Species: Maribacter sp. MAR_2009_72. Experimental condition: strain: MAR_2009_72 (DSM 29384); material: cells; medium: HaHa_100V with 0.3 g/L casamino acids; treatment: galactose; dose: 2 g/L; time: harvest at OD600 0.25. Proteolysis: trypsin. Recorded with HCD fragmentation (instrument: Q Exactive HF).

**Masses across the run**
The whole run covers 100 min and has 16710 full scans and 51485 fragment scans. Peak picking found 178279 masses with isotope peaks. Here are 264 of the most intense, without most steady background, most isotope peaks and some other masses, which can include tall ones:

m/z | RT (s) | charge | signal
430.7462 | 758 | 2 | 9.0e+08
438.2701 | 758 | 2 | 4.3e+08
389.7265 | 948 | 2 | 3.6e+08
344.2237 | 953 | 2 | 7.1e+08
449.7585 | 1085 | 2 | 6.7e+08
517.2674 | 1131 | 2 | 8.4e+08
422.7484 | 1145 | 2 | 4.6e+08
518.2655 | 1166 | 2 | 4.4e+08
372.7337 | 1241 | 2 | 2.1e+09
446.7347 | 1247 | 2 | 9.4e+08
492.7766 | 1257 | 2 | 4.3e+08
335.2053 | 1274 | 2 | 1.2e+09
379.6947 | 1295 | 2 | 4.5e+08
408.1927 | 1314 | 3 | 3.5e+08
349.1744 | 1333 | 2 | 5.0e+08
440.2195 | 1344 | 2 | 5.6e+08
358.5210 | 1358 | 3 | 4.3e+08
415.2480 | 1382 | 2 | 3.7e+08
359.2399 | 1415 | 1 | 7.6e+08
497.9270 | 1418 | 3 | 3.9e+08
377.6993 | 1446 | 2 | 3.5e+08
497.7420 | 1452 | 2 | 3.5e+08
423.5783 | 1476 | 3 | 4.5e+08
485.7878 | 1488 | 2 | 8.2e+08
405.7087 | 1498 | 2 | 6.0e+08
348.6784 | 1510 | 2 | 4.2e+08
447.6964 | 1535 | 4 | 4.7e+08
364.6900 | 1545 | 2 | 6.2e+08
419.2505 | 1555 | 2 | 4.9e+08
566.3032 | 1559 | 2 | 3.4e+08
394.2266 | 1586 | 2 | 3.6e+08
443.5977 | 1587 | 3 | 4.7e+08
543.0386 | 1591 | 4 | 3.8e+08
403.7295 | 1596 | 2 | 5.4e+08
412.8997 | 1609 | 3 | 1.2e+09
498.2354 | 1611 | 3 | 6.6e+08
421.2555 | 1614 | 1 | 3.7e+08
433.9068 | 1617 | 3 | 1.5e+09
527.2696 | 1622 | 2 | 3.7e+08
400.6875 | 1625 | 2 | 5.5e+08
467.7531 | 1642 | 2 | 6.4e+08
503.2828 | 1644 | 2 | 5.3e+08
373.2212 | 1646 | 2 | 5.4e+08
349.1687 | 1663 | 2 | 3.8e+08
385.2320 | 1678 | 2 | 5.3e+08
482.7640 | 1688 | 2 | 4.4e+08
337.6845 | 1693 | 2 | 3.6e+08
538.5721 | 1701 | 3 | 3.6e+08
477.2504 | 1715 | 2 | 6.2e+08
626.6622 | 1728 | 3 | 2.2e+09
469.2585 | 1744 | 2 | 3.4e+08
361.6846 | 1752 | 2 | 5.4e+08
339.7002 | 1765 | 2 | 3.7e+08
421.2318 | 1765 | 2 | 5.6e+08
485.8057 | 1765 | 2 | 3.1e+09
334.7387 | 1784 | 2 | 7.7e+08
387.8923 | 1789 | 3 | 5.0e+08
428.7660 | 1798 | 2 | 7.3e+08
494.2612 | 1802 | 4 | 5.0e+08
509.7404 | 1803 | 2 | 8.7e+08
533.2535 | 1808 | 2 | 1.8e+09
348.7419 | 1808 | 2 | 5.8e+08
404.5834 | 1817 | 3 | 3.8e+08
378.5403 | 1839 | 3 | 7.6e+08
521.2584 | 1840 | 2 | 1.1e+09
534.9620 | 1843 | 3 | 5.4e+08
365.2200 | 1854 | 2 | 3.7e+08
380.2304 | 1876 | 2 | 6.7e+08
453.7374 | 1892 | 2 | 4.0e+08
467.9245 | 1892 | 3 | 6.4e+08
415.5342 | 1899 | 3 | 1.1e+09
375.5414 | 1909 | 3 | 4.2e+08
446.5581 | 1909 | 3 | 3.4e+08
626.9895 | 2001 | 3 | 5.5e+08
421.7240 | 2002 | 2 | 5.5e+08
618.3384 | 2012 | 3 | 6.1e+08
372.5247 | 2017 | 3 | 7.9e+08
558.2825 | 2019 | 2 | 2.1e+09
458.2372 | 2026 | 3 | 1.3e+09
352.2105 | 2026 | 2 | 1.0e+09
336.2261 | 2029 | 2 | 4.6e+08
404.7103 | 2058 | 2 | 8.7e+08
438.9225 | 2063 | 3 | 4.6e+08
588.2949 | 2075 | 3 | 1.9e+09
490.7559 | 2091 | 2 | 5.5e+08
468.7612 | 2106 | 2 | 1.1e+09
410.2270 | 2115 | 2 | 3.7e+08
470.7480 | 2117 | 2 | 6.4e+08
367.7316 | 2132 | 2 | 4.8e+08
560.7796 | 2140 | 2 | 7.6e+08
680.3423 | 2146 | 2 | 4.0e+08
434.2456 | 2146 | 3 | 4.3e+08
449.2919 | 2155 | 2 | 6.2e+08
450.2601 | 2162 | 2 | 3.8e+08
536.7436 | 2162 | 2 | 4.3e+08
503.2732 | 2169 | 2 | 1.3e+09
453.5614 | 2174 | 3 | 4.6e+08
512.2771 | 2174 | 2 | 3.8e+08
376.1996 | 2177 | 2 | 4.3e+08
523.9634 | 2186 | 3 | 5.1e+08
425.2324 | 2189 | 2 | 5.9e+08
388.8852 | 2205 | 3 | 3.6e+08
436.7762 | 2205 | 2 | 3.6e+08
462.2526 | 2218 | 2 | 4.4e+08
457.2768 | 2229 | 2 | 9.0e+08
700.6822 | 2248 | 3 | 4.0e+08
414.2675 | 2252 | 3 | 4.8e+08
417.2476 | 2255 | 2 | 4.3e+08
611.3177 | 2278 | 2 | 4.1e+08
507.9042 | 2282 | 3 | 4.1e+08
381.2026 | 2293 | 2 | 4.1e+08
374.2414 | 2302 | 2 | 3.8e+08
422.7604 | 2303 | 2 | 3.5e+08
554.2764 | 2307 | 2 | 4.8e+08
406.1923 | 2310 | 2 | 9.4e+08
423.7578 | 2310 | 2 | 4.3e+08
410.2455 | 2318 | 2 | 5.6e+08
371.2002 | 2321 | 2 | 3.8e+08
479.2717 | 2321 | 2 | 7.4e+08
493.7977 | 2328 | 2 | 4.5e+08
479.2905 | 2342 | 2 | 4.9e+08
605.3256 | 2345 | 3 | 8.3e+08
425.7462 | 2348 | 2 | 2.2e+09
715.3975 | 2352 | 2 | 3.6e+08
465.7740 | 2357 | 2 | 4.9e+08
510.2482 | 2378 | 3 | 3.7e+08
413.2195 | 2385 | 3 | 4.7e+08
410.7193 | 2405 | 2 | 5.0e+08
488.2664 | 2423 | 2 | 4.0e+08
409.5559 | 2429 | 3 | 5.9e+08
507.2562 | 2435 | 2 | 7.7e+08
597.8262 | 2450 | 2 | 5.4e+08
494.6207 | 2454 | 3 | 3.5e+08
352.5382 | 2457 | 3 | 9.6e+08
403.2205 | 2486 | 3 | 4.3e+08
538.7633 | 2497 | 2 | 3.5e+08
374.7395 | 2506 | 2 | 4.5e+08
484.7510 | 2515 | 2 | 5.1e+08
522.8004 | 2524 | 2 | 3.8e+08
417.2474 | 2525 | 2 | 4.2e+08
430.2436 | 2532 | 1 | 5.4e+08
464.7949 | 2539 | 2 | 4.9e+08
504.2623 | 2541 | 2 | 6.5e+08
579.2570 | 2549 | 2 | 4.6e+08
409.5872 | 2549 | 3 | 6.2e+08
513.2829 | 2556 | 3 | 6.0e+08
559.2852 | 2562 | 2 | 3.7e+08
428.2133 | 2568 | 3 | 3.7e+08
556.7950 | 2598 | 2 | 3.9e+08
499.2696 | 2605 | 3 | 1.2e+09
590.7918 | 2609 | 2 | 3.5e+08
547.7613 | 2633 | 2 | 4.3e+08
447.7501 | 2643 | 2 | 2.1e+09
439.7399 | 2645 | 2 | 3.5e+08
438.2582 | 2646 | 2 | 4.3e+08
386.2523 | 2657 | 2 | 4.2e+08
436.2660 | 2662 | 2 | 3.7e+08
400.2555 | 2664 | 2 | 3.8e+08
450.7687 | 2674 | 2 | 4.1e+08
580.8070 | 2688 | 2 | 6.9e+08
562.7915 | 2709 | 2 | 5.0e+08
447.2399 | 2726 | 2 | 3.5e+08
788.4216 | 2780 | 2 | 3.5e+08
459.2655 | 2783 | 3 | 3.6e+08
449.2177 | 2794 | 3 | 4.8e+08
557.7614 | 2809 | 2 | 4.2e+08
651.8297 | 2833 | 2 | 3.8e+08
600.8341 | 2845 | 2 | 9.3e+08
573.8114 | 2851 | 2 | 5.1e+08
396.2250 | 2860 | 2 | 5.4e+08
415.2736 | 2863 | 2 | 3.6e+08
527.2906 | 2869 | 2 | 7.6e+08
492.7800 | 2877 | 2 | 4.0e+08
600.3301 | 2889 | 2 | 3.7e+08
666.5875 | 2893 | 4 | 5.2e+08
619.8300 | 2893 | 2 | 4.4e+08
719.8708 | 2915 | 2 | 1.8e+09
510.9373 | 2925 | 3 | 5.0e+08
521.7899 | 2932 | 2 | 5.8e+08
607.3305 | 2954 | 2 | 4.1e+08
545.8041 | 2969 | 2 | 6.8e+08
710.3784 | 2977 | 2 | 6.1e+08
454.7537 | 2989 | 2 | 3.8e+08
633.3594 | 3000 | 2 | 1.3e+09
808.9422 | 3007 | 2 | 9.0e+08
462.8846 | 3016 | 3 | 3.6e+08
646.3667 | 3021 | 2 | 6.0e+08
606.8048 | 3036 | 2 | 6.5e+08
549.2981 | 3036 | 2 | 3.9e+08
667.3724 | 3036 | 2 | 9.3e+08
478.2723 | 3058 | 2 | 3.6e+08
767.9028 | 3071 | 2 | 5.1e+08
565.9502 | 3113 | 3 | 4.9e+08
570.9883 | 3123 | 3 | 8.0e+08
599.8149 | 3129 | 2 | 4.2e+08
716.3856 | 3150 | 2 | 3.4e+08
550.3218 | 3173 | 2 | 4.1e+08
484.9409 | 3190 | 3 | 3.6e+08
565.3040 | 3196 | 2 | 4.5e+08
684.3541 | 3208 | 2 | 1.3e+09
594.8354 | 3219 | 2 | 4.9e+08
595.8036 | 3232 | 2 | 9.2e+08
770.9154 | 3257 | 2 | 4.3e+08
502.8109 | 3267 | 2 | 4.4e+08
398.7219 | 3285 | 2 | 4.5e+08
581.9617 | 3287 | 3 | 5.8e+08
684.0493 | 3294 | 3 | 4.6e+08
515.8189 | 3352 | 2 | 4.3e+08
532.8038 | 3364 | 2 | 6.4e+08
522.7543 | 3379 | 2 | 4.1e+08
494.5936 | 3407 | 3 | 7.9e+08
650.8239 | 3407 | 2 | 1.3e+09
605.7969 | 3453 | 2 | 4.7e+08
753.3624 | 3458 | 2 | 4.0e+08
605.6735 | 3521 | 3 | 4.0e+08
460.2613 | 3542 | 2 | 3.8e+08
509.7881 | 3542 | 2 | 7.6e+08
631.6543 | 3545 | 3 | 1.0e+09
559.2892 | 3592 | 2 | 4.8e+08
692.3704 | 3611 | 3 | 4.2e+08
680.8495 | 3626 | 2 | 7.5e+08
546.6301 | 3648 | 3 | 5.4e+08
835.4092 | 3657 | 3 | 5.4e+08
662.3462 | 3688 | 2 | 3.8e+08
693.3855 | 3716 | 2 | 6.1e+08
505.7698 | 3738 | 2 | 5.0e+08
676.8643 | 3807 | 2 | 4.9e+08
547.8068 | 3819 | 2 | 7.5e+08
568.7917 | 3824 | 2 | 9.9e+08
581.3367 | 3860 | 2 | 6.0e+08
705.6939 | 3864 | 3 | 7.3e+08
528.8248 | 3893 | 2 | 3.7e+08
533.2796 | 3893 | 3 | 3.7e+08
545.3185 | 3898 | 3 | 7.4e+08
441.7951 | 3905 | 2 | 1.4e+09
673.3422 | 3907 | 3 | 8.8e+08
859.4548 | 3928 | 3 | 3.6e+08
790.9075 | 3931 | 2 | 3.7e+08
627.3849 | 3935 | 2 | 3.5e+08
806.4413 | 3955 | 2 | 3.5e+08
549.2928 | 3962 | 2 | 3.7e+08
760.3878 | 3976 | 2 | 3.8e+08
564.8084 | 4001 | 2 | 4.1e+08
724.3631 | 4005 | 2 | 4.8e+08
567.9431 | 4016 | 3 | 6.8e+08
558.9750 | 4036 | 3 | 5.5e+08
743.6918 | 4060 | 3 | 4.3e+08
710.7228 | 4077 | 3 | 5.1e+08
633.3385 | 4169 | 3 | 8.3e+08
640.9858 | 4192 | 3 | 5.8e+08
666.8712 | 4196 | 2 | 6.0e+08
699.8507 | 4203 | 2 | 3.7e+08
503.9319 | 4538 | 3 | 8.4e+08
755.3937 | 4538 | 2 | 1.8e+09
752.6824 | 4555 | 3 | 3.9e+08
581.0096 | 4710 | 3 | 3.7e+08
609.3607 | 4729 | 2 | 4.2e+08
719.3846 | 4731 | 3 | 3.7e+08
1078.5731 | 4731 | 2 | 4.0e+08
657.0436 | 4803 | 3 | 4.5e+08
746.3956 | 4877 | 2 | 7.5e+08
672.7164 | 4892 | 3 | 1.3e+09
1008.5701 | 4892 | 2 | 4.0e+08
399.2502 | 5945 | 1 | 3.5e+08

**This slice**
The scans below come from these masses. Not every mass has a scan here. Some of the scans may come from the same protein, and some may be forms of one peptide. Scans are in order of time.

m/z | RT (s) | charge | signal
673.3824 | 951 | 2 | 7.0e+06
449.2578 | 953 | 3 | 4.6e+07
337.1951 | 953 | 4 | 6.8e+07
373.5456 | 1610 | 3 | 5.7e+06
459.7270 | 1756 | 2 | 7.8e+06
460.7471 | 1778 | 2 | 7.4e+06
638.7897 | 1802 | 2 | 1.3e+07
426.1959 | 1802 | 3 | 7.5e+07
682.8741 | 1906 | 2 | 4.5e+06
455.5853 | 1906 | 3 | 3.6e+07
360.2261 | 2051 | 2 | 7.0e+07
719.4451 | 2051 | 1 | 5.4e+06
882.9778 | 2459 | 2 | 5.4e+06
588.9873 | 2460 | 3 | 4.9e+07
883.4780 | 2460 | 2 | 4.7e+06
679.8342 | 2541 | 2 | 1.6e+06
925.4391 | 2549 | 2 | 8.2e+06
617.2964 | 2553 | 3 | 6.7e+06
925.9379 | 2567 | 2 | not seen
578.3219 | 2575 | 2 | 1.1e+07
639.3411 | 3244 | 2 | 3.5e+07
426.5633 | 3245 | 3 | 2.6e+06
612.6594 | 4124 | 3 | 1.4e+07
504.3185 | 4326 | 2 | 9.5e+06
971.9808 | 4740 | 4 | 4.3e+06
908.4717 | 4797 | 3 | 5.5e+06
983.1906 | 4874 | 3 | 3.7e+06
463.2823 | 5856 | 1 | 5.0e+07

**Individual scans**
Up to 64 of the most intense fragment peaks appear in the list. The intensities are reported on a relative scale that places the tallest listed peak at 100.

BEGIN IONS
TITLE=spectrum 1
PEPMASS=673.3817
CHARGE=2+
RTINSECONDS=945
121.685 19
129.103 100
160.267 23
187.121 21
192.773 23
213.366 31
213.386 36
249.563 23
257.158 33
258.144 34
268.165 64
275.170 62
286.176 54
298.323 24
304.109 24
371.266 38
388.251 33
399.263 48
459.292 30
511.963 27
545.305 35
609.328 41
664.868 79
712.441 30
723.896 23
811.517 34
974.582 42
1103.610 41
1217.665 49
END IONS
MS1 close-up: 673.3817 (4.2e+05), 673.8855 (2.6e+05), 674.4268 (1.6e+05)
Peptide: KNEYVVRPVNK
How sure: 0.99
Peak assignments: 712.441 = y6+, 811.517 = y7+, 974.582 = y8+, 1103.610 = y9+, 1217.665 = y10+, 609.328 = y10++, 129.103 = y1-H2O+, 664.868 = parent-NH3++

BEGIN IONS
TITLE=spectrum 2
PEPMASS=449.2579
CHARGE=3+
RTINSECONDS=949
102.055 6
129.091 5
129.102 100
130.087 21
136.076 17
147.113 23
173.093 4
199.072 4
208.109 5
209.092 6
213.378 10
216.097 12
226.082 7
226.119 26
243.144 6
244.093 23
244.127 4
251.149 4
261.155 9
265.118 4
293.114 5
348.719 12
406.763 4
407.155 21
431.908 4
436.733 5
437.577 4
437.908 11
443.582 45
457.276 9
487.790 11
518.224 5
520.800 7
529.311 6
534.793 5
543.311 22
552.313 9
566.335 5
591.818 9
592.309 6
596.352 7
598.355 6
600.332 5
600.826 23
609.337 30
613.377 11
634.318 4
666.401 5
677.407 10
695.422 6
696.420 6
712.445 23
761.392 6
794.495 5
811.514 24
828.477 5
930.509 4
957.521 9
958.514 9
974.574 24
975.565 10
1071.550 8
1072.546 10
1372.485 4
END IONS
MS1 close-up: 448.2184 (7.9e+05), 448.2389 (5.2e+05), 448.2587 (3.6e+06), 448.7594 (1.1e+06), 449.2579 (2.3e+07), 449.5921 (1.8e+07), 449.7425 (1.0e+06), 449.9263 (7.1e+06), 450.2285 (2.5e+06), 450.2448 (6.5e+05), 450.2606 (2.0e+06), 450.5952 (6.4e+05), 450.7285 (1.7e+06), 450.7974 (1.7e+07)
The same neutral mass as scan 1, at another charge and at about the same time. Shared peaks include scan 1's y6+, y7+, y8+ and y10++.
Peptide: KNEYVVRPVNK
How sure: 0.99
Peak assignments: 147.113 = y1+, 261.155 = y2+, 457.276 = y4+, 613.377 = y5+, 712.445 = y6+, 811.514 = y7+, 974.574 = y8+, 487.790 = y8++, 552.313 = y9++, 609.337 = y10++, 243.144 = b2+, 634.318 = b5+, 543.311 = b9++, 600.332 = b10++, 129.102 = y1-H2O+, 130.087 = y1-NH3+, 244.127 = y2-NH3+, 596.352 = y5-NH3+, 695.422 = y6-NH3+, 600.826 = y10-NH3++, 226.119 = b2-NH3+, 518.224 = b4-NH3+, 436.733 = b7-NH3++, 534.793 = b9-NH3++, 591.818 = b10-NH3++, 443.582 = parent-NH3+++, 216.097 = internal-NE-CO, 226.082 = internal-NE-H2O, 244.093 = internal-NE, 265.118 = internal-EY-CO, 293.114 = internal-EY, 407.155 = internal-NEY, 102.055 = E immonium, 136.076 = Y immonium

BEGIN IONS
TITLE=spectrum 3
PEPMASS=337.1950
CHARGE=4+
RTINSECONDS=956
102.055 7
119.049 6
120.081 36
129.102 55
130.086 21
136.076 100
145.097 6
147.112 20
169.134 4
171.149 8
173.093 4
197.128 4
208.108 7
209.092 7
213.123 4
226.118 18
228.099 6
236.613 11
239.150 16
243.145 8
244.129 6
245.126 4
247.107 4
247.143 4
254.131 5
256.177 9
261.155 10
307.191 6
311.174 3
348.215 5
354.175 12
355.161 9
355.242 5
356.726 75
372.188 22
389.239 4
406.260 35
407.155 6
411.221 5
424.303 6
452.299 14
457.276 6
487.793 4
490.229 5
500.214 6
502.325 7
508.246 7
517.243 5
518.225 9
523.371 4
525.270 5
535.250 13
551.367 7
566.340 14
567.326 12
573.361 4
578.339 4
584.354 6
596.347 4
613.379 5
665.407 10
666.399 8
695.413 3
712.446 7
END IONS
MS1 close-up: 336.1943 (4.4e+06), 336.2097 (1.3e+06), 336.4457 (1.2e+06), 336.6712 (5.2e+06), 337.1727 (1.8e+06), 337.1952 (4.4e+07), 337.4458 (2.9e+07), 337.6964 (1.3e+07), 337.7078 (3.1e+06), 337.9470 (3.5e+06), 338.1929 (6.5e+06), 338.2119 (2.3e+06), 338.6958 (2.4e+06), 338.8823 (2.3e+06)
Same neutral mass as scan 2, in a different charge state and at about the same time. Recurring here: scan 2's b2+, y1+, y2+, y4+, y5+, y6+ and y8++.
Peptide: KNEYVVRPVNK
How sure: 0.99
Peak assignments: 147.112 = y1+, 261.155 = y2+, 457.276 = y4+, 613.379 = y5+, 307.191 = y5++, 712.446 = y6+, 356.726 = y6++, 406.260 = y7++, 487.793 = y8++, 243.145 = b2+, 372.188 = b3+, 535.250 = b4+, 129.102 = y1-H2O+, 130.086 = y1-NH3+, 244.129 = y2-NH3+, 596.347 = y5-NH3+, 695.413 = y6-NH3+, 348.215 = y6-NH3++, 226.118 = b2-NH3+, 354.175 = b3-H2O+, 355.161 = b3-NH3+, 517.243 = b4-H2O+, 518.225 = b4-NH3+, 169.134 = internal-PV-CO, 197.128 = internal-PV, 256.177 = internal-VR, 355.242 = internal-VVR, 407.155 = internal-NEY, 452.299 = internal-VVRP, 102.055 = E immonium, 136.076 = Y immonium

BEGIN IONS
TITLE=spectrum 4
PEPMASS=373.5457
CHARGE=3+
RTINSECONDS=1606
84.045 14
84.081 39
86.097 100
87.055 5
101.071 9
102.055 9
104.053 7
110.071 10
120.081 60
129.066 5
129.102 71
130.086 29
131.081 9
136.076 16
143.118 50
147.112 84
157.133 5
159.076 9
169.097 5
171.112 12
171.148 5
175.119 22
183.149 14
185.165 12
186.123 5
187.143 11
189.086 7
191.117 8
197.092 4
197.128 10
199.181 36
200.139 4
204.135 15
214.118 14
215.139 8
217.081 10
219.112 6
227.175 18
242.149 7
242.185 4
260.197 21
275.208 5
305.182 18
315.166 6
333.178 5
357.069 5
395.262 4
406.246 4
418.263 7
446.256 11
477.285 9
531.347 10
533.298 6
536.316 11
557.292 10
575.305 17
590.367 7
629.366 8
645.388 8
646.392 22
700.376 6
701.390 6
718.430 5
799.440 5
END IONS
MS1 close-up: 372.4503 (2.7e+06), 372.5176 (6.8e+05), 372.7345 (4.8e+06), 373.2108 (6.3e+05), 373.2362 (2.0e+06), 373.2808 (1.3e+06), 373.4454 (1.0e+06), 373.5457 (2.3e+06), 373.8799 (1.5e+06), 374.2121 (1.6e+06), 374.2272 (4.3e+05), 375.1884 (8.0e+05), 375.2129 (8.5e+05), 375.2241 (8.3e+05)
Peptide: ASELQIAMKK
How sure: 0.99
Peak assignments: 147.112 = y1+, 275.208 = y2+, 406.246 = y3+, 477.285 = y4+, 590.367 = y5+, 718.430 = y6+, 159.076 = b2+, 129.102 = y1-H2O+, 130.086 = y1-NH3+, 131.081 = a2+, 84.045 = E-H2O immonium, 84.081 = K-NH3 immonium, 86.097 = L/I immonium, 101.071 = Q immonium, 102.055 = E immonium, 104.053 = M immonium
Another precursor seems to contribute: VNLISAK [z=2] - 214.118 = b2+, 305.182 = y3+, 418.263 = y4+, 531.347 = y5+, 645.388 = y6+

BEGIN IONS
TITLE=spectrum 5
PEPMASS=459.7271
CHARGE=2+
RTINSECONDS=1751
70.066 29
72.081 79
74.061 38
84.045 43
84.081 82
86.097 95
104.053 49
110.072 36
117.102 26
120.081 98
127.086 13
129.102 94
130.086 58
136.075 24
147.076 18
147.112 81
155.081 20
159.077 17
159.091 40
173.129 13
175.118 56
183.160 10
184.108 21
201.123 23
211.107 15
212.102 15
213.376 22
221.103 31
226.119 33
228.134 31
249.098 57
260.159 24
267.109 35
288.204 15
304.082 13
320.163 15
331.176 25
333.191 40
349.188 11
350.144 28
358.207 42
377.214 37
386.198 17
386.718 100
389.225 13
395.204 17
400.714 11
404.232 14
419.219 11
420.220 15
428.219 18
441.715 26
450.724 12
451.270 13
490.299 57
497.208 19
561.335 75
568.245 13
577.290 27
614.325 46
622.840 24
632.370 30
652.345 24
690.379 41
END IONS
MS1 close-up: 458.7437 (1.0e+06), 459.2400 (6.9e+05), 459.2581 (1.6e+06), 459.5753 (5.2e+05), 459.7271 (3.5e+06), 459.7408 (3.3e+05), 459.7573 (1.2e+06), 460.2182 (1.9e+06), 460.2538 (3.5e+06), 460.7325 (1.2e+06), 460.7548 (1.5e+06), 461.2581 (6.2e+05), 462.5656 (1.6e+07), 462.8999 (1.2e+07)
Peptide: EHTFAWK
How sure: 0.75
Peak assignments: 147.112 = y1+, 333.191 = y2+, 404.232 = y3+, 652.345 = y5+, 395.204 = y6++, 267.109 = b2+, 129.102 = y1-H2O+, 130.086 = y1-NH3+, 386.198 = y6-H2O++, 249.098 = b2-H2O+, 350.144 = b3-H2O+, 497.208 = b4-H2O+, 568.245 = b5-H2O+, 450.724 = parent-H2O++, 320.163 = internal-TFA, 74.061 = T immonium, 84.045 = E-H2O immonium, 84.081 = K-NH3 immonium, 110.072 = H immonium, 120.081 = F immonium, 159.091 = W immonium

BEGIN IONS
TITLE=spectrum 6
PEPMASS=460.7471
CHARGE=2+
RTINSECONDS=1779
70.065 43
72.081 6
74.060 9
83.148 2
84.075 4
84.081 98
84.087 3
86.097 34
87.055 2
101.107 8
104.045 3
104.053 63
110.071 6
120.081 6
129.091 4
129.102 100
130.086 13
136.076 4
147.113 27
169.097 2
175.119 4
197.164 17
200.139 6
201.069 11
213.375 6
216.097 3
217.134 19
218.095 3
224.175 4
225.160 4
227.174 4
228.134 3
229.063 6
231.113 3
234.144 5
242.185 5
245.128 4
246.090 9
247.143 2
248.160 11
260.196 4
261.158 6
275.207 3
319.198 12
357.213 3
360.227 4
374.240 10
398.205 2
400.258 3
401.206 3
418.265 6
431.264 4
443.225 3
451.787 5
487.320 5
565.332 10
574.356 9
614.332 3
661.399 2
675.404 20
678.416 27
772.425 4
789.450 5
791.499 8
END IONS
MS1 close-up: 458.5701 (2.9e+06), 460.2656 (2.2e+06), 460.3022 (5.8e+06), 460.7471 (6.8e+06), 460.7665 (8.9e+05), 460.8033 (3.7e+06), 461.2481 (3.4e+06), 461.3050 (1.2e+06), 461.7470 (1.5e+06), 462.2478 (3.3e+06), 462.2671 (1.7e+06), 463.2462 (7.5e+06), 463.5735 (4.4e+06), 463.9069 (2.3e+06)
Peptide: MNTSINLK
How sure: 0.99
Peak assignments: 147.113 = y1+, 260.196 = y2+, 374.240 = y3+, 487.320 = y4+, 574.356 = y5+, 675.404 = y6+, 789.450 = y7+, 246.090 = b2+, 129.102 = y1-H2O+, 130.086 = y1-NH3+, 357.213 = y3-NH3+, 772.425 = y7-NH3+, 229.063 = b2-NH3+, 218.095 = a2+, 74.060 = T immonium, 84.081 = K-NH3 immonium, 86.097 = L/I immonium, 87.055 = N immonium, 101.107 = K immonium, 104.053 = M immonium
Another precursor seems to contribute: KILFVATK [z=2] - 242.185 = b2+, 248.160 = y2+, 319.198 = y3+, 418.265 = y4+, 565.332 = y5+, 678.416 = y6+, 791.499 = y7+

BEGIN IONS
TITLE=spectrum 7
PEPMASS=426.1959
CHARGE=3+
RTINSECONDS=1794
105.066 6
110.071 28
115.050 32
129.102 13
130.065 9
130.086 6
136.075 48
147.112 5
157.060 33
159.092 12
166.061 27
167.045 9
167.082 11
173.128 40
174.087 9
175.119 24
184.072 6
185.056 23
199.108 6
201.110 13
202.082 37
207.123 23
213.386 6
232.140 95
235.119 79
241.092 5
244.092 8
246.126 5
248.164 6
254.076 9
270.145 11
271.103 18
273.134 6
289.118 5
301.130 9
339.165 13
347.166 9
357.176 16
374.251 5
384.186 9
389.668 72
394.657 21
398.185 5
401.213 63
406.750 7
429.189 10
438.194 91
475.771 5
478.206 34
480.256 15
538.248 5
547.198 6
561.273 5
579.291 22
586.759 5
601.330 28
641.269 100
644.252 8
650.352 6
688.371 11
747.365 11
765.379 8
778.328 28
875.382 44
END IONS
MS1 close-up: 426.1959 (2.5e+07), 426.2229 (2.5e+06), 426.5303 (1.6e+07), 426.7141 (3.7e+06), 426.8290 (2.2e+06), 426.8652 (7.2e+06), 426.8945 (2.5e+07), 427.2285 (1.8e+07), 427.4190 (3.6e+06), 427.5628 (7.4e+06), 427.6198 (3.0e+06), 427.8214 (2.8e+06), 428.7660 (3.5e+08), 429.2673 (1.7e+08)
Peptide: SNSLPHYMDGR
How sure: 0.99
Peak assignments: 175.119 = y1+, 232.140 = y2+, 347.166 = y3+, 174.087 = y3++, 478.206 = y4+, 641.269 = y5+, 778.328 = y6+, 389.668 = y6++, 875.382 = y7+, 438.194 = y7++, 538.248 = y9++, 202.082 = b2+, 429.189 = y7-H2O++, 586.759 = y10-NH3++, 184.072 = b2-H2O+, 185.056 = b2-NH3+, 271.103 = b3-H2O+, 384.186 = b4-H2O+, 207.123 = internal-PH-CO, 235.119 = internal-PH, 273.134 = internal-HY-CO, 301.130 = internal-HY, 547.198 = internal-HYMD, 644.252 = internal-PHYMD, 110.071 = H immonium, 136.075 = Y immonium

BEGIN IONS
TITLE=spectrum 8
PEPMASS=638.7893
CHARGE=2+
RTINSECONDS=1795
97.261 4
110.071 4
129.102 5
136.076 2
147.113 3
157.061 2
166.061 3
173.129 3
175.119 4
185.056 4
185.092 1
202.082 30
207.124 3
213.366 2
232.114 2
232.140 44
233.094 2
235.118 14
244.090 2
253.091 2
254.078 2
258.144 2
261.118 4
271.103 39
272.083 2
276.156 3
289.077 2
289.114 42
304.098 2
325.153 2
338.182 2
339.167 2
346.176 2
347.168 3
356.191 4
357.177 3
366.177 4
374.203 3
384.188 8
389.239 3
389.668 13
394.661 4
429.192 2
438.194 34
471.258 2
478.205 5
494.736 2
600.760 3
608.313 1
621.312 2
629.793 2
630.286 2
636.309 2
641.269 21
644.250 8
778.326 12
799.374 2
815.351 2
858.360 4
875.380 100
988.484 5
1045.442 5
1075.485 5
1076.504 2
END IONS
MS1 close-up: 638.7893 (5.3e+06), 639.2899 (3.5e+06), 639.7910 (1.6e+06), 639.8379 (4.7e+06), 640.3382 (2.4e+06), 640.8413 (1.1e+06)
The same neutral mass as scan 7, at another charge and at about the same time. Recurring here: scan 7's y2+, y3+, y4+, y5+, y6+, y6++, y7+ and y7++.
Peptide: SNSLPHYMDGR
How sure: 0.99
Peak assignments: 175.119 = y1+, 232.140 = y2+, 347.168 = y3+, 478.205 = y4+, 641.269 = y5+, 778.326 = y6+, 389.668 = y6++, 875.380 = y7+, 438.194 = y7++, 494.736 = y8++, 202.082 = b2+, 289.114 = b3+, 636.309 = b6+, 799.374 = b7+, 1045.442 = b9+, 858.360 = y7-NH3+, 429.192 = y7-H2O++, 185.056 = b2-NH3+, 271.103 = b3-H2O+, 384.188 = b4-H2O+, 261.118 = a3+, 608.313 = a6+, 207.124 = internal-PH-CO, 235.118 = internal-PH, 304.098 = internal-MDG, 644.250 = internal-PHYMD, 110.071 = H immonium, 136.076 = Y immonium

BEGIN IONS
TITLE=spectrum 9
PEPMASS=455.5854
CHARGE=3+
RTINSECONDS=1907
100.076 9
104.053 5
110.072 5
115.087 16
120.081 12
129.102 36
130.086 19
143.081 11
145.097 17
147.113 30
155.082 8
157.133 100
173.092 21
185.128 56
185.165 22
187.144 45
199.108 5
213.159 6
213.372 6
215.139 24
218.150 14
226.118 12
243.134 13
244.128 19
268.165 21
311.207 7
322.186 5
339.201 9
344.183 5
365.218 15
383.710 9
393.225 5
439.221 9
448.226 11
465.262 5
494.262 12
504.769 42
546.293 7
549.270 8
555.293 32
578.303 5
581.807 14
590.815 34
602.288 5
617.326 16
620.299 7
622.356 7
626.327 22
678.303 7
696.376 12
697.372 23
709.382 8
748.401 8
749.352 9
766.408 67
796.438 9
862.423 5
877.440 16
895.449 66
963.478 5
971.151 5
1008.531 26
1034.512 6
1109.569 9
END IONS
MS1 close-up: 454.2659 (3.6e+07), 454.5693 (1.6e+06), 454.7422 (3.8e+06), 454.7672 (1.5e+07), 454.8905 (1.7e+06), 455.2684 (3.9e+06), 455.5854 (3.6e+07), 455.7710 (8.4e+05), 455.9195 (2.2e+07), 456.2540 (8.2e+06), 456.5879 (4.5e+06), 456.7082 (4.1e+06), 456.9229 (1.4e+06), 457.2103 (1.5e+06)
Peptide: LAATLEGSKEFAK
How sure: 0.99
Peak assignments: 147.113 = y1+, 218.150 = y2+, 365.218 = y3+, 494.262 = y4+, 622.356 = y5+, 709.382 = y6+, 766.408 = y7+, 383.710 = y7++, 895.449 = y8+, 448.226 = y8++, 1008.531 = y9+, 504.769 = y9++, 1109.569 = y10+, 555.293 = y10++, 590.815 = y11++, 626.327 = y12++, 185.128 = b2+, 129.102 = y1-H2O+, 130.086 = y1-NH3+, 748.401 = y7-H2O+, 877.440 = y8-H2O+, 439.221 = y8-H2O++, 546.293 = y10-H2O++, 581.807 = y11-H2O++, 617.326 = y12-H2O++, 339.201 = b4-H2O+, 157.133 = a2+, 115.087 = internal-AA-CO, 143.081 = internal-AA, 145.097 = internal-AT-CO, 155.082 = internal-AT-H2O, 173.092 = internal-AT, 187.144 = internal-TL-CO, 215.139 = internal-TL, 226.118 = internal-AAT-H2O, 243.134 = internal-LE, 244.128 = internal-AAT, 344.183 = internal-TLE, 120.081 = F immonium

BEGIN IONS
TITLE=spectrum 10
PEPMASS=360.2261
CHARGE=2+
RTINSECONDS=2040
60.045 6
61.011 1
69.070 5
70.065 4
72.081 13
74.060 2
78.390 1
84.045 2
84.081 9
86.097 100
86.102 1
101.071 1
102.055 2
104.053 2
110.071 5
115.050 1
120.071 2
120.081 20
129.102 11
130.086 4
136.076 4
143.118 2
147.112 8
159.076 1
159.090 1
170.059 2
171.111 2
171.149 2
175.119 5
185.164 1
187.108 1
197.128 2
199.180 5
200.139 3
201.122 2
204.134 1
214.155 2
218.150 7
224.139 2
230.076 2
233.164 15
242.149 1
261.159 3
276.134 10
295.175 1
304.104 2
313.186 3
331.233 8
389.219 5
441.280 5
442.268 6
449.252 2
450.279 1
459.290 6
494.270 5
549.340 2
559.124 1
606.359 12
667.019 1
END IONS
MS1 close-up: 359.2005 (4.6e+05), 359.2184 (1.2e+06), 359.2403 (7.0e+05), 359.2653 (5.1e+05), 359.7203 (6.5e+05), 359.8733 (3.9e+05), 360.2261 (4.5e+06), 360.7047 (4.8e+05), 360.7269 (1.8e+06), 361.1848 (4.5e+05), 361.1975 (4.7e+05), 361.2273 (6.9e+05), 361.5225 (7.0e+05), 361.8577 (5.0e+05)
Peptide: LGAFLAK
How sure: 0.99
Peak assignments: 147.112 = y1+, 218.150 = y2+, 331.233 = y3+, 549.340 = y5+, 606.359 = y6+, 171.111 = b2+, 242.149 = b3+, 389.219 = b4+, 129.102 = y1-H2O+, 130.086 = y1-NH3+, 200.139 = y2-H2O+, 201.122 = y2-NH3+, 224.139 = b3-H2O+, 143.118 = a2+, 214.155 = a3+, 233.164 = internal-FL-CO, 261.159 = internal-FL, 276.134 = internal-GAF, 84.081 = K-NH3 immonium, 86.097 = L/I immonium, 120.081 = F immonium

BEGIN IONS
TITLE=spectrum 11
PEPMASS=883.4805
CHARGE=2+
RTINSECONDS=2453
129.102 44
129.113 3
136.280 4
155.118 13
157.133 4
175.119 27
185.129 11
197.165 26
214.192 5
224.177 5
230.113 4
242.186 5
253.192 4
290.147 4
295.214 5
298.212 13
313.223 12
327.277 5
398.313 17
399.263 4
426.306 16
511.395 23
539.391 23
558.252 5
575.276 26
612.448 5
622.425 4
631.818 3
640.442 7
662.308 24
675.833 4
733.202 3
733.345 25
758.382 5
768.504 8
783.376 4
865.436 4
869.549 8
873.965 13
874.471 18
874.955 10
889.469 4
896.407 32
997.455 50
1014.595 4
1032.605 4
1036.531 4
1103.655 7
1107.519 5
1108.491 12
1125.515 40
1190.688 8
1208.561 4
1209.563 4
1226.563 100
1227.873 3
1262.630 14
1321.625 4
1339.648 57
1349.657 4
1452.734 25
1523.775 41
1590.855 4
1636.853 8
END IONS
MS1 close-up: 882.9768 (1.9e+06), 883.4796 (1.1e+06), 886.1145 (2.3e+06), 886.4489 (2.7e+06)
Peptide: KIALLTQTYASPSTDR with an M+1 precursor
How sure: 0.99
Peak assignments: 175.119 = y1+, 290.147 = y2+, 575.276 = y5+, 662.308 = y6+, 733.345 = y7+, 896.407 = y8+, 997.455 = y9+, 1125.515 = y10+, 1226.563 = y11+, 1339.648 = y12+, 1452.734 = y13+, 1523.775 = y14+, 1636.853 = y15+, 242.186 = b2+, 313.223 = b3+, 426.306 = b4+, 539.391 = b5+, 640.442 = b6+, 768.504 = b7+, 869.549 = b8+, 1032.605 = b9+, 1103.655 = b10+, 1190.688 = b11+, 1590.855 = b15+, 558.252 = y5-NH3+, 1107.519 = y10-H2O+, 1108.491 = y10-NH3+, 1208.561 = y11-H2O+, 1321.625 = y12-H2O+, 224.177 = b2-H2O+, 295.214 = b3-H2O+, 622.425 = b6-H2O+, 1014.595 = b9-H2O+, 214.192 = a2+, 398.313 = a4+, 511.395 = a5+, 612.448 = a6+, 873.965 = parent-H2O++, 874.471 = parent-NH3++, 157.133 = internal-IA-CO, 185.129 = internal-IA, 230.113 = internal-TQ, 298.212 = internal-IAL, 399.263 = internal-ALLT, 129.113 = R immonium, 1209.563 = y11-H2O+ isotope

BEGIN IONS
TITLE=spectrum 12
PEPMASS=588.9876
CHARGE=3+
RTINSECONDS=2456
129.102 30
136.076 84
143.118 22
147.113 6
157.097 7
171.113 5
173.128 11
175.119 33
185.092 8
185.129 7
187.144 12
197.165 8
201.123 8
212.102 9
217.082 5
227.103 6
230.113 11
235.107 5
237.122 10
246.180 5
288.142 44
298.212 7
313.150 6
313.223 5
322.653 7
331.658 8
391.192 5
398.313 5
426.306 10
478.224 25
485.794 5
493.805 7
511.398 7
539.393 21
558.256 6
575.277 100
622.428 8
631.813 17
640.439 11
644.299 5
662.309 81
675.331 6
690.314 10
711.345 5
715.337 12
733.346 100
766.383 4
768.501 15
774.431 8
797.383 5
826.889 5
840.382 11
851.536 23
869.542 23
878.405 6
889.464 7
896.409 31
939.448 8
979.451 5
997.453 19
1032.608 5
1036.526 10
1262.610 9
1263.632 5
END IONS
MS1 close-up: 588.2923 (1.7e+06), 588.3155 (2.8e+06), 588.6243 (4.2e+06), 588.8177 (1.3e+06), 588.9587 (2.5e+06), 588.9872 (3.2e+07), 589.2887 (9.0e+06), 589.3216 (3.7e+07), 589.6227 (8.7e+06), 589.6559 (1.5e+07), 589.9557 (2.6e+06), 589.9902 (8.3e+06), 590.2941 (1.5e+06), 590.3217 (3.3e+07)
Peptide: KIALLTQTYASPSTDR
How sure: 0.99
Peak assignments: 175.119 = y1+, 391.192 = y3+, 478.224 = y4+, 575.277 = y5+, 288.142 = y5++, 662.309 = y6+, 331.658 = y6++, 733.346 = y7+, 896.409 = y8+, 997.453 = y9+, 313.223 = b3+, 426.306 = b4+, 539.393 = b5+, 640.439 = b6+, 768.501 = b7+, 869.542 = b8+, 1032.608 = b9+, 558.256 = y5-NH3+, 644.299 = y6-H2O+, 322.653 = y6-H2O++, 715.337 = y7-H2O+, 878.405 = y8-H2O+, 979.451 = y9-H2O+, 622.428 = b6-H2O+, 851.536 = b8-H2O+, 398.313 = a4+, 511.398 = a5+, 157.097 = internal-SP-CO, 185.092 = internal-SP, 185.129 = internal-IA, 212.102 = internal-TQ-H2O, 217.082 = internal-TD, 230.113 = internal-TQ, 235.107 = internal-YA, 298.212 = internal-IAL, 136.076 = Y immonium

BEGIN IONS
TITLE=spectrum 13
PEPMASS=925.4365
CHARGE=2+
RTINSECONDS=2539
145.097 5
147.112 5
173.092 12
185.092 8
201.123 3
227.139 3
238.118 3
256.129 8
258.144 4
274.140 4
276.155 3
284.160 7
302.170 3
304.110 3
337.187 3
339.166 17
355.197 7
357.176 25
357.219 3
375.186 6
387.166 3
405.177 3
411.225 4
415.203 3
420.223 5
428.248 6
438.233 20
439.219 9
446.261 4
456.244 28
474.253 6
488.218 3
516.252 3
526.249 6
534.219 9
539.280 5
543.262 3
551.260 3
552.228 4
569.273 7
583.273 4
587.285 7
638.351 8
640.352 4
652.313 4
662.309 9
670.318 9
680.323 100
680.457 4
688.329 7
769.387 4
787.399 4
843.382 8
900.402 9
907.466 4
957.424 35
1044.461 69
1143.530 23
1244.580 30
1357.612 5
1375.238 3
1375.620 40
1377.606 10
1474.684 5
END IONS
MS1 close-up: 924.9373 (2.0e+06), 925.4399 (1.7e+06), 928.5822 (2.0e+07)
Peptide: TATTVMTVSGGYPGSYEK with an M+1 precursor
How sure: 0.99
Peak assignments: 147.112 = y1+, 276.155 = y2+, 439.219 = y3+, 526.249 = y4+, 583.273 = y5+, 680.323 = y6+, 843.382 = y7+, 900.402 = y8+, 957.424 = y9+, 1044.461 = y10+, 1143.530 = y11+, 1244.580 = y12+, 1375.620 = y13+, 1474.684 = y14+, 173.092 = b2+, 274.140 = b3+, 375.186 = b4+, 474.253 = b5+, 258.144 = y2-H2O+, 662.309 = y6-H2O+, 1357.612 = y13-H2O+, 256.129 = b3-H2O+, 357.176 = b4-H2O+, 456.244 = b5-H2O+, 587.285 = b6-H2O+, 688.329 = b7-H2O+, 787.399 = b8-H2O+, 145.097 = a2+, 446.261 = a5+, 201.123 = internal-TV, 284.160 = internal-TTV-H2O, 302.170 = internal-TTV, 405.177 = internal-YPGS, 534.219 = internal-PGSYE

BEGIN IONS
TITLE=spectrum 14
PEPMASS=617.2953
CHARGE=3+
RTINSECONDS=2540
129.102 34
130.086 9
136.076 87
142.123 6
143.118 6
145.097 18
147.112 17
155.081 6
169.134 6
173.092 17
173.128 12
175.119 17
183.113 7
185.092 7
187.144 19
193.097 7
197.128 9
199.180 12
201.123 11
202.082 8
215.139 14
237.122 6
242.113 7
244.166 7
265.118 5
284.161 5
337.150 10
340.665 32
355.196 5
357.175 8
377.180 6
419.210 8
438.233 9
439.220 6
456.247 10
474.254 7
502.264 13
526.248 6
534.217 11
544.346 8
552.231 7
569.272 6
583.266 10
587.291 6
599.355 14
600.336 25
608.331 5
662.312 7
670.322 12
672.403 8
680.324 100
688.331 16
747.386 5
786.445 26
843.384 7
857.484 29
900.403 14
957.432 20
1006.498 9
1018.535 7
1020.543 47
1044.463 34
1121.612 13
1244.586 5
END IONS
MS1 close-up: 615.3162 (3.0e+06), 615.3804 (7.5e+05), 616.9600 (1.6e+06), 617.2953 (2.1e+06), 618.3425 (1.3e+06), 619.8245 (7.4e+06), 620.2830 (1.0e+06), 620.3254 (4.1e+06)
Peptide: TATTVMTVSGGYPGSYEK with an M+1 precursor
How sure: 0.99
Peak assignments: 147.112 = y1+, 439.220 = y3+, 526.248 = y4+, 583.266 = y5+, 680.324 = y6+, 340.665 = y6++, 843.384 = y7+, 900.403 = y8+, 957.432 = y9+, 1044.463 = y10+, 1244.586 = y12+, 173.092 = b2+, 474.254 = b5+, 1006.498 = b11+, 129.102 = y1-H2O+, 130.086 = y1-NH3+, 662.312 = y6-H2O+, 155.081 = b2-H2O+, 357.175 = b4-H2O+, 456.247 = b5-H2O+, 587.291 = b6-H2O+, 688.331 = b7-H2O+, 145.097 = a2+, 173.128 = internal-TV-CO, 183.113 = internal-TV-H2O, 201.123 = internal-TV, 202.082 = internal-SGG, 242.113 = internal-PGS, 534.217 = internal-PGSYE, 136.076 = Y immonium

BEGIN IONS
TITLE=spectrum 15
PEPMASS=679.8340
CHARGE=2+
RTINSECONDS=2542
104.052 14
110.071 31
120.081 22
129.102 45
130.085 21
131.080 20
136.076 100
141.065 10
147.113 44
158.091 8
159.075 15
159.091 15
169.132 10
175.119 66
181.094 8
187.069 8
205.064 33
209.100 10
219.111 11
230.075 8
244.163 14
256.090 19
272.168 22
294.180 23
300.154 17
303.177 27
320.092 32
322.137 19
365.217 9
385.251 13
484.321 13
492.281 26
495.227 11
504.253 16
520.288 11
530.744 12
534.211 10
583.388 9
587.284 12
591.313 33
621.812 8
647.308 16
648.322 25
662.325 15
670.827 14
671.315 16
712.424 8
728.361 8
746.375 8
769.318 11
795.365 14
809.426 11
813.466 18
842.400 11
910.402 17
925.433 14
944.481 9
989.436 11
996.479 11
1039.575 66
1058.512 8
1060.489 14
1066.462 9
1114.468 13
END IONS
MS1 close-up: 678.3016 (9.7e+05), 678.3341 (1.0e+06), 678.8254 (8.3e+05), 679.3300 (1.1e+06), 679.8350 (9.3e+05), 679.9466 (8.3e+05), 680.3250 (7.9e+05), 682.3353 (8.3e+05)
Peptide: M[+15.9949]GDPETEVVLPR
How sure: 0.99
Peak assignments: 175.119 = y1+, 272.168 = y2+, 385.251 = y3+, 484.321 = y4+, 583.388 = y5+, 712.424 = y6+, 813.466 = y7+, 1039.575 = y9+, 520.288 = y9++, 205.064 = b2+, 320.092 = b3+, 158.091 = y1-NH3+, 141.065 = b2-CH4SO+, 256.090 = b3-CH4SO+, 670.827 = parent-H2O++, 671.315 = parent-NH3++, 104.052 = M immonium

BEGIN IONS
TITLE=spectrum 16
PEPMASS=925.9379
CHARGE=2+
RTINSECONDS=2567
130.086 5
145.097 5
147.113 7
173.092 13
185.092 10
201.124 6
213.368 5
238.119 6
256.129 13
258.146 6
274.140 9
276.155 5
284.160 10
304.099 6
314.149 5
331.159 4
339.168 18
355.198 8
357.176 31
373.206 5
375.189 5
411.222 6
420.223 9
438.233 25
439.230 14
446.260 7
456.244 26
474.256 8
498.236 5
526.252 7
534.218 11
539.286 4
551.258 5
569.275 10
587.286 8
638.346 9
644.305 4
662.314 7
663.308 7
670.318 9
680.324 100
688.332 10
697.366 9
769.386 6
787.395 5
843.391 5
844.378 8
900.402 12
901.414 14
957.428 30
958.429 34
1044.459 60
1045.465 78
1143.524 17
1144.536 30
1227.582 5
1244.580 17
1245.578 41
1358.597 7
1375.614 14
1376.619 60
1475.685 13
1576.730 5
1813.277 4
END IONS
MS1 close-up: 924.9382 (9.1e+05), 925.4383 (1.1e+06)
Peptide: TATTVMTVSGGYPGSYEK with an M+2 precursor
How sure: 0.99
Peak assignments: 147.113 = y1+, 276.155 = y2+, 526.252 = y4+, 680.324 = y6+, 843.391 = y7+, 900.402 = y8+, 957.428 = y9+, 1044.459 = y10+, 1143.524 = y11+, 1244.580 = y12+, 1375.614 = y13+, 173.092 = b2+, 274.140 = b3+, 375.189 = b4+, 474.256 = b5+, 130.086 = y1-NH3+, 258.146 = y2-H2O+, 662.314 = y6-H2O+, 663.308 = y6-NH3+, 1358.597 = y13-NH3+, 256.129 = b3-H2O+, 357.176 = b4-H2O+, 456.244 = b5-H2O+, 587.286 = b6-H2O+, 688.332 = b7-H2O+, 787.395 = b8-H2O+, 145.097 = a2+, 446.260 = a5+, 201.124 = internal-TV, 373.206 = internal-ATTV, 534.218 = internal-PGSYE, 958.429 = y9+ isotope, 1045.465 = y10+ isotope, 1144.536 = y11+ isotope, 1245.578 = y12+ isotope, 1376.619 = y13+ isotope

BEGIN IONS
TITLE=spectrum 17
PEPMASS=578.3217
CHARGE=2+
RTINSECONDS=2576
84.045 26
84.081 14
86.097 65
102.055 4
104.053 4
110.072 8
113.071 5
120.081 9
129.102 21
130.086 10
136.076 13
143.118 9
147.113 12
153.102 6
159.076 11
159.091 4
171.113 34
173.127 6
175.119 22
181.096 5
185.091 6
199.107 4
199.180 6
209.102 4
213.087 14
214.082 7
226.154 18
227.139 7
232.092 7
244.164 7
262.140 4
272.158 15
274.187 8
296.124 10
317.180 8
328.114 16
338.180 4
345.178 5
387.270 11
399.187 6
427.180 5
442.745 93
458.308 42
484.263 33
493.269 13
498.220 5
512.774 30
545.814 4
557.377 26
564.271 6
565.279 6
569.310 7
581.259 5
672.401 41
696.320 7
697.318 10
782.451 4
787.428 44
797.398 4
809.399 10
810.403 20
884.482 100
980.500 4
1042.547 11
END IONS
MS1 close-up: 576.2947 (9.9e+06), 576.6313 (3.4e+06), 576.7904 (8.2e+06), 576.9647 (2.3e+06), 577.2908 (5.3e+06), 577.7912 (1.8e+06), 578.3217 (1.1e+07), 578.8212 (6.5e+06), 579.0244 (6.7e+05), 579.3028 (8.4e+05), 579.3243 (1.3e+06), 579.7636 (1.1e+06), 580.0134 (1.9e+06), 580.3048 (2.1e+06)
Peptide: LGTPDDVAIVR
How sure: 0.99
Peak assignments: 175.119 = y1+, 274.187 = y2+, 387.270 = y3+, 458.308 = y4+, 557.377 = y5+, 672.401 = y6+, 787.428 = y7+, 884.482 = y8+, 442.745 = y8++, 493.269 = y9++, 1042.547 = y10+, 171.113 = b2+, 272.158 = b3+, 484.263 = y9-H2O++, 512.774 = y10-H2O++, 153.102 = b2-H2O+, 581.259 = b6-H2O+, 143.118 = a2+, 244.164 = a3+, 569.310 = parent-H2O++, 159.076 = internal-GT, 181.096 = internal-TP-H2O, 185.091 = internal-PD-CO, 199.107 = internal-TP, 213.087 = internal-PD, 328.114 = internal-PDD, 427.180 = internal-PDDV, 498.220 = internal-PDDVA, 86.097 = L/I immonium

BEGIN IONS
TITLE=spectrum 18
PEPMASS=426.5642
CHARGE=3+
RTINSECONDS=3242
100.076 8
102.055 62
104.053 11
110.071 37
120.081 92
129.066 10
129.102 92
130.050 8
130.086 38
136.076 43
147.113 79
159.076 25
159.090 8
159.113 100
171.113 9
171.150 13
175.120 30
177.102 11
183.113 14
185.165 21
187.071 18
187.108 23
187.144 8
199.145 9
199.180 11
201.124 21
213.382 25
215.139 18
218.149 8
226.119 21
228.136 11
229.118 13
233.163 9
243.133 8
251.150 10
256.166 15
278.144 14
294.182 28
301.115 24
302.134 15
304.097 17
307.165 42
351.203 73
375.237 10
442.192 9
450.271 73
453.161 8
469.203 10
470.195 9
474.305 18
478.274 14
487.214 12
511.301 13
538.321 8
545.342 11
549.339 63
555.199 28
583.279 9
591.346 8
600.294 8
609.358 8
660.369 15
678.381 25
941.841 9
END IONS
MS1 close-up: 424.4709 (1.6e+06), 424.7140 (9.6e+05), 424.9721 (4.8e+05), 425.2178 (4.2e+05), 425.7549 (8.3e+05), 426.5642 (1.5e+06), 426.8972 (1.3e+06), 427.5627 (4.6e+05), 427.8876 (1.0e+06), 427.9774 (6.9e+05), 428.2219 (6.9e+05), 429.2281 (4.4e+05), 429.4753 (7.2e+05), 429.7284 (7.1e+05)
Peptide: SVDANLEVVGFK
How sure: 0.99
Peak assignments: 147.113 = y1+, 294.182 = y2+, 351.203 = y3+, 450.271 = y4+, 549.339 = y5+, 678.381 = y6+, 187.108 = b2+, 302.134 = b3+, 487.214 = b5+, 600.294 = b6+, 129.102 = y1-H2O+, 130.086 = y1-NH3+, 660.369 = y6-H2O+, 469.203 = b5-H2O+, 159.113 = a2+, 159.076 = internal-DA-CO, 171.150 = internal-VV-CO, 187.071 = internal-DA, 199.145 = internal-VV, 201.124 = internal-EV-CO, 215.139 = internal-LE-CO, 228.136 = internal-NL, 229.118 = internal-EV, 243.133 = internal-LE, 256.166 = internal-VVG, 301.115 = internal-DAN, 102.055 = E immonium, 120.081 = F immonium

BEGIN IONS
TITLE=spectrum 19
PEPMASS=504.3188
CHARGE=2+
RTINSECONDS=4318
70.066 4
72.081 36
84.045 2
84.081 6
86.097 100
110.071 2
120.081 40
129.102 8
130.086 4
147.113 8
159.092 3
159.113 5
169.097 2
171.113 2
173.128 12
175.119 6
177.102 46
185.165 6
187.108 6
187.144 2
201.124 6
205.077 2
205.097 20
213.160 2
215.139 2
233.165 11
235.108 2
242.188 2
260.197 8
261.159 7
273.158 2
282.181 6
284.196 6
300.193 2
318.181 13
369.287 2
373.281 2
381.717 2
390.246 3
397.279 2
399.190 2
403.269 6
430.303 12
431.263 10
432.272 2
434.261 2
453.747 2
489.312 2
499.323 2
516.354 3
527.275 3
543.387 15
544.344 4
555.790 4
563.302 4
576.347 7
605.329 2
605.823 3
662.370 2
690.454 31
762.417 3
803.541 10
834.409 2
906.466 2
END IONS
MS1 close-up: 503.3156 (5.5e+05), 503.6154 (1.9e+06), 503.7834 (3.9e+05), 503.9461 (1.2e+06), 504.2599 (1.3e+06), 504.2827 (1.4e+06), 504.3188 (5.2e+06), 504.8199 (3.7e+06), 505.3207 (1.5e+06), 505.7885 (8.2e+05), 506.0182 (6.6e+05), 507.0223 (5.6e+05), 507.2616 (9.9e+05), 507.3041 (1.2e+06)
Peptide: GFIFIGLIK
How sure: 0.99
Peak assignments: 147.113 = y1+, 260.197 = y2+, 373.281 = y3+, 430.303 = y4+, 543.387 = y5+, 690.454 = y6+, 803.541 = y7+, 205.097 = b2+, 318.181 = b3+, 129.102 = y1-H2O+, 130.086 = y1-NH3+, 242.188 = y2-H2O+, 177.102 = a2+, 171.113 = internal-IG, 233.165 = internal-FI-CO, 261.159 = internal-FI, 284.196 = internal-IGL, 397.279 = internal-IGLI, 431.263 = internal-IFIG, 84.081 = K-NH3 immonium, 86.097 = L/I immonium, 120.081 = F immonium
Another precursor seems to contribute: VSLVGFGSWSVSKR [z=3] - 175.119 = y1+, 187.108 = b2+, 300.193 = b3+, 390.246 = y3+, 489.312 = y4+, 576.347 = y5+

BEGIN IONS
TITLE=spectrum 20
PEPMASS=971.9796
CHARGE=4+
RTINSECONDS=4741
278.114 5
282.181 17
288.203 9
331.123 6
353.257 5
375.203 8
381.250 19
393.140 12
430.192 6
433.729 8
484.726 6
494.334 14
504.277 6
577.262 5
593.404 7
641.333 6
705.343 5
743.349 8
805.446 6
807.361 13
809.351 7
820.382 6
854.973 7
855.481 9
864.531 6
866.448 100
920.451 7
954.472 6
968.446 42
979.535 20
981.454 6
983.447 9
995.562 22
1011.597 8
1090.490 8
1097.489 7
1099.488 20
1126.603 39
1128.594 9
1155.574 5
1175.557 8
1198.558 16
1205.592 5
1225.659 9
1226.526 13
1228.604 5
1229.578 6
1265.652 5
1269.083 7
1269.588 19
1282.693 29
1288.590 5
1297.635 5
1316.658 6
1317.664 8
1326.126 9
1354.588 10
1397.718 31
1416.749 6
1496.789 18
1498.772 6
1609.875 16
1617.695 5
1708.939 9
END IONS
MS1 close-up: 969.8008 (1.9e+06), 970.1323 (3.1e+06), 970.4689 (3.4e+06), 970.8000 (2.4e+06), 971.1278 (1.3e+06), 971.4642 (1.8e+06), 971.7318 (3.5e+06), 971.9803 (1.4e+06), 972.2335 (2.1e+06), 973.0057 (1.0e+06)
Peptide: VSQDFKDYNEQYN[+0.9840]DFPAIVLVDGVFIPQHSEIR with an M+1 precursor
How sure: 0.55
Also possible: VSQDFKDYNEQYNDFPAIVLVDGVFIPQHSEIR with an M+2 precursor (0.35)
The 1 Da shift has two readings: isotope or deamidation.
Peak assignments for the leading candidate: 288.203 = y2+, 504.277 = y4+, 641.333 = y5+, 866.448 = y7+, 433.729 = y7++, 979.535 = y8+, 1126.603 = y9+, 1225.659 = y10+, 1282.693 = y11+, 1397.718 = y12+, 1496.789 = y13+, 1609.875 = y14+, 805.446 = y14++, 1708.939 = y15+, 854.973 = y15++, 995.562 = y18++, 1265.652 = y22++, 430.192 = b4+, 577.262 = b5+, 820.382 = b7+, 983.447 = b8+, 1097.489 = b9+, 1226.526 = b10+, 1354.588 = b11+, 278.114 = internal-YN, 282.181 = internal-PAI, 331.123 = internal-SQD, 381.250 = internal-PAIV, 393.140 = internal-DYN, 494.334 = internal-PAIVL, 593.404 = internal-PAIVLV, 855.481 = y15++ isotope

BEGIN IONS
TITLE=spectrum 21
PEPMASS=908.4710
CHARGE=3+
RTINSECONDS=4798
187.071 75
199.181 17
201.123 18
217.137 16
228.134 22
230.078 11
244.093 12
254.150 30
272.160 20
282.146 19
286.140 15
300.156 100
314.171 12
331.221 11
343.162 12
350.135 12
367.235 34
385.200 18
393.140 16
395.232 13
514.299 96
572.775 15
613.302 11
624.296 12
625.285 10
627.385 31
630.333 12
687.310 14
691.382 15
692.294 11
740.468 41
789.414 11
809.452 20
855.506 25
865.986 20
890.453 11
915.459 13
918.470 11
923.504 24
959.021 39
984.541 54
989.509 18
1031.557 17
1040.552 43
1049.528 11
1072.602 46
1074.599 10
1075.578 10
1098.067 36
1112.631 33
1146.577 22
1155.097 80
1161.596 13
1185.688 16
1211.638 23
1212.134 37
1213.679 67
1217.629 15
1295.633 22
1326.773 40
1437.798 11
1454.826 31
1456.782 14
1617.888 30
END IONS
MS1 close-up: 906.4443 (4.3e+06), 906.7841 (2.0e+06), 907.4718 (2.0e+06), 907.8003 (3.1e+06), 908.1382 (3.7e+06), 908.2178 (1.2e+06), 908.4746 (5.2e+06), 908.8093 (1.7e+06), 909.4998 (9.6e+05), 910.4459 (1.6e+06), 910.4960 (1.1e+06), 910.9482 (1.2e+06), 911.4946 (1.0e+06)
Peptide: EGLINDYADLYQLTKEDILPLER with an M+2 precursor
How sure: 0.99
Peak assignments: 514.299 = y4+, 627.385 = y5+, 740.468 = y6+, 984.541 = y8+, 1112.631 = y9+, 1213.679 = y10+, 1326.773 = y11+, 1454.826 = y12+, 1617.888 = y13+, 809.452 = y13++, 865.986 = y14++, 923.504 = y15++, 959.021 = y16++, 1040.552 = y17++, 1098.067 = y18++, 1155.097 = y19++, 1211.638 = y20++, 187.071 = b2+, 300.156 = b3+, 1437.798 = y12-NH3+, 1031.557 = y17-H2O++, 1146.577 = y19-NH3++, 282.146 = b3-H2O+, 395.232 = b4-H2O+, 624.296 = b6-H2O+, 625.285 = b6-NH3+, 272.160 = a3+, 228.134 = internal-IN, 230.078 = internal-ND, 343.162 = internal-IND, 350.135 = internal-DYA, 393.140 = internal-NDY, 1212.134 = y20++ isotope

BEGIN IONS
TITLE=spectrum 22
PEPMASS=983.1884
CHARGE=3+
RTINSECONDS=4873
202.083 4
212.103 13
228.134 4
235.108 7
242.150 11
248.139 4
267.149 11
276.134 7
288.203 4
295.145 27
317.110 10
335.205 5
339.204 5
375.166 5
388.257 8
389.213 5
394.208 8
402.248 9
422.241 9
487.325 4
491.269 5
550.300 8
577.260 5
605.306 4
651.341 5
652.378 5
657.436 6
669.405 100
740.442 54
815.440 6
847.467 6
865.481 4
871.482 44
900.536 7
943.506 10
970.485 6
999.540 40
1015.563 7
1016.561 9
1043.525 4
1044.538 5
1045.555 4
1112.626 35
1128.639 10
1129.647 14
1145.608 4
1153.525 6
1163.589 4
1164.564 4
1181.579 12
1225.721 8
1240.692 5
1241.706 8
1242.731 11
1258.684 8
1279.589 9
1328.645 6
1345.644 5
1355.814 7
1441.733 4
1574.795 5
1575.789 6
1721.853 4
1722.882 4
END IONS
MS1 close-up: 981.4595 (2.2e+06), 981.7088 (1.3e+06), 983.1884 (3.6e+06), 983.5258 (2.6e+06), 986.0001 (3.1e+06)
Peptide: FFVPNPIQTTISNDFIIQMAPGINLR with an M+1 precursor
How sure: 0.95
Peak assignments: 288.203 = y2+, 402.248 = y3+, 669.405 = y6+, 335.205 = y6++, 740.442 = y7+, 871.482 = y8+, 999.540 = y9+, 1112.626 = y10+, 1225.721 = y11+, 295.145 = b2+, 394.208 = b3+, 491.269 = b4+, 605.306 = b5+, 815.440 = b7+, 943.506 = b8+, 1044.538 = b9+, 1145.608 = b10+, 1258.684 = b11+, 1574.795 = b14+, 1721.853 = b15+, 652.378 = y6-NH3+, 1240.692 = b11-H2O+, 1441.733 = b13-H2O+, 267.149 = a2+, 1016.561 = a9+, 202.083 = internal-SN, 212.103 = internal-PN, 228.134 = internal-IN, 242.150 = internal-IQ, 317.110 = internal-SND, 339.204 = internal-PIQ, 422.241 = internal-PNPI, 550.300 = internal-PNPIQ, 1575.789 = b14+ isotope

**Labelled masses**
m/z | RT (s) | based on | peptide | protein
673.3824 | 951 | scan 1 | KNEYVVRPVNK | -
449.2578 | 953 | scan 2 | KNEYVVRPVNK | -
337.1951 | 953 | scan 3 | KNEYVVRPVNK | -
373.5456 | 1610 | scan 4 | ASELQIAMKK | -
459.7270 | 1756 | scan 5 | EHTFAWK (uncertain) | purD, if the peptide is right
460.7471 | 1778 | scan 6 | MNTSINLK | -
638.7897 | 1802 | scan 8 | SNSLPHYMDGR | -
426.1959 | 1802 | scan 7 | SNSLPHYMDGR | -
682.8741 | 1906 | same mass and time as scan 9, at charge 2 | LAATLEGSKEFAK | purD
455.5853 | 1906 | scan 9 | LAATLEGSKEFAK | purD
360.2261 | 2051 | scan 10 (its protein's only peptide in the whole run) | LGAFLAK | Putative NAD(P)H nitroreductase (A0ABY0UTX7) (rests on one peptide)
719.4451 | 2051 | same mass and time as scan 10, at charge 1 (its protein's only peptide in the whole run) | LGAFLAK | Putative NAD(P)H nitroreductase (A0ABY0UTX7) (rests on one peptide)
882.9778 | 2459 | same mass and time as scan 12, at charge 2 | KIALLTQTYASPSTDR | -
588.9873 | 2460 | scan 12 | KIALLTQTYASPSTDR | -
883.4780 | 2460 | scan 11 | KIALLTQTYASPSTDR with an M+1 precursor | -
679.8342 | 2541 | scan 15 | M[+15.9949]GDPETEVVLPR | purD
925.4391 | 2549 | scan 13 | TATTVMTVSGGYPGSYEK with an M+1 precursor | purD
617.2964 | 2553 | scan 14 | TATTVMTVSGGYPGSYEK with an M+1 precursor | purD
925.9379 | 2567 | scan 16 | TATTVMTVSGGYPGSYEK with an M+2 precursor | purD
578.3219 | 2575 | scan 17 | LGTPDDVAIVR | -
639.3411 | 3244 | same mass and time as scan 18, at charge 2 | SVDANLEVVGFK | -
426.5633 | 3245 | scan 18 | SVDANLEVVGFK | -
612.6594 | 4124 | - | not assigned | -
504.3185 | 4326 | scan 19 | GFIFIGLIK | purD
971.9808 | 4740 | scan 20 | VSQDFKDYNEQYN[+0.9840]DFPAIVLVDGVFIPQHSEIR with an M+1 precursor (uncertain) | -
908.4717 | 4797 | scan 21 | EGLINDYADLYQLTKEDILPLER with an M+2 precursor | -
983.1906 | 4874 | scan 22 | FFVPNPIQTTISNDFIIQMAPGINLR with an M+1 precursor | -
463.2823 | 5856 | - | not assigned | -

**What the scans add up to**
- Scans 9, 13, 14, 15, 16 and 19: 4 peptides of Phosphoribosylamine--glycine ligase (purD, A0ABY0UX63, Maribacter dokdonensis). These scans cover residues 99-111, 272-280, 294-305 and 333-350 of its 423 residues. Scan 5 may belong here too.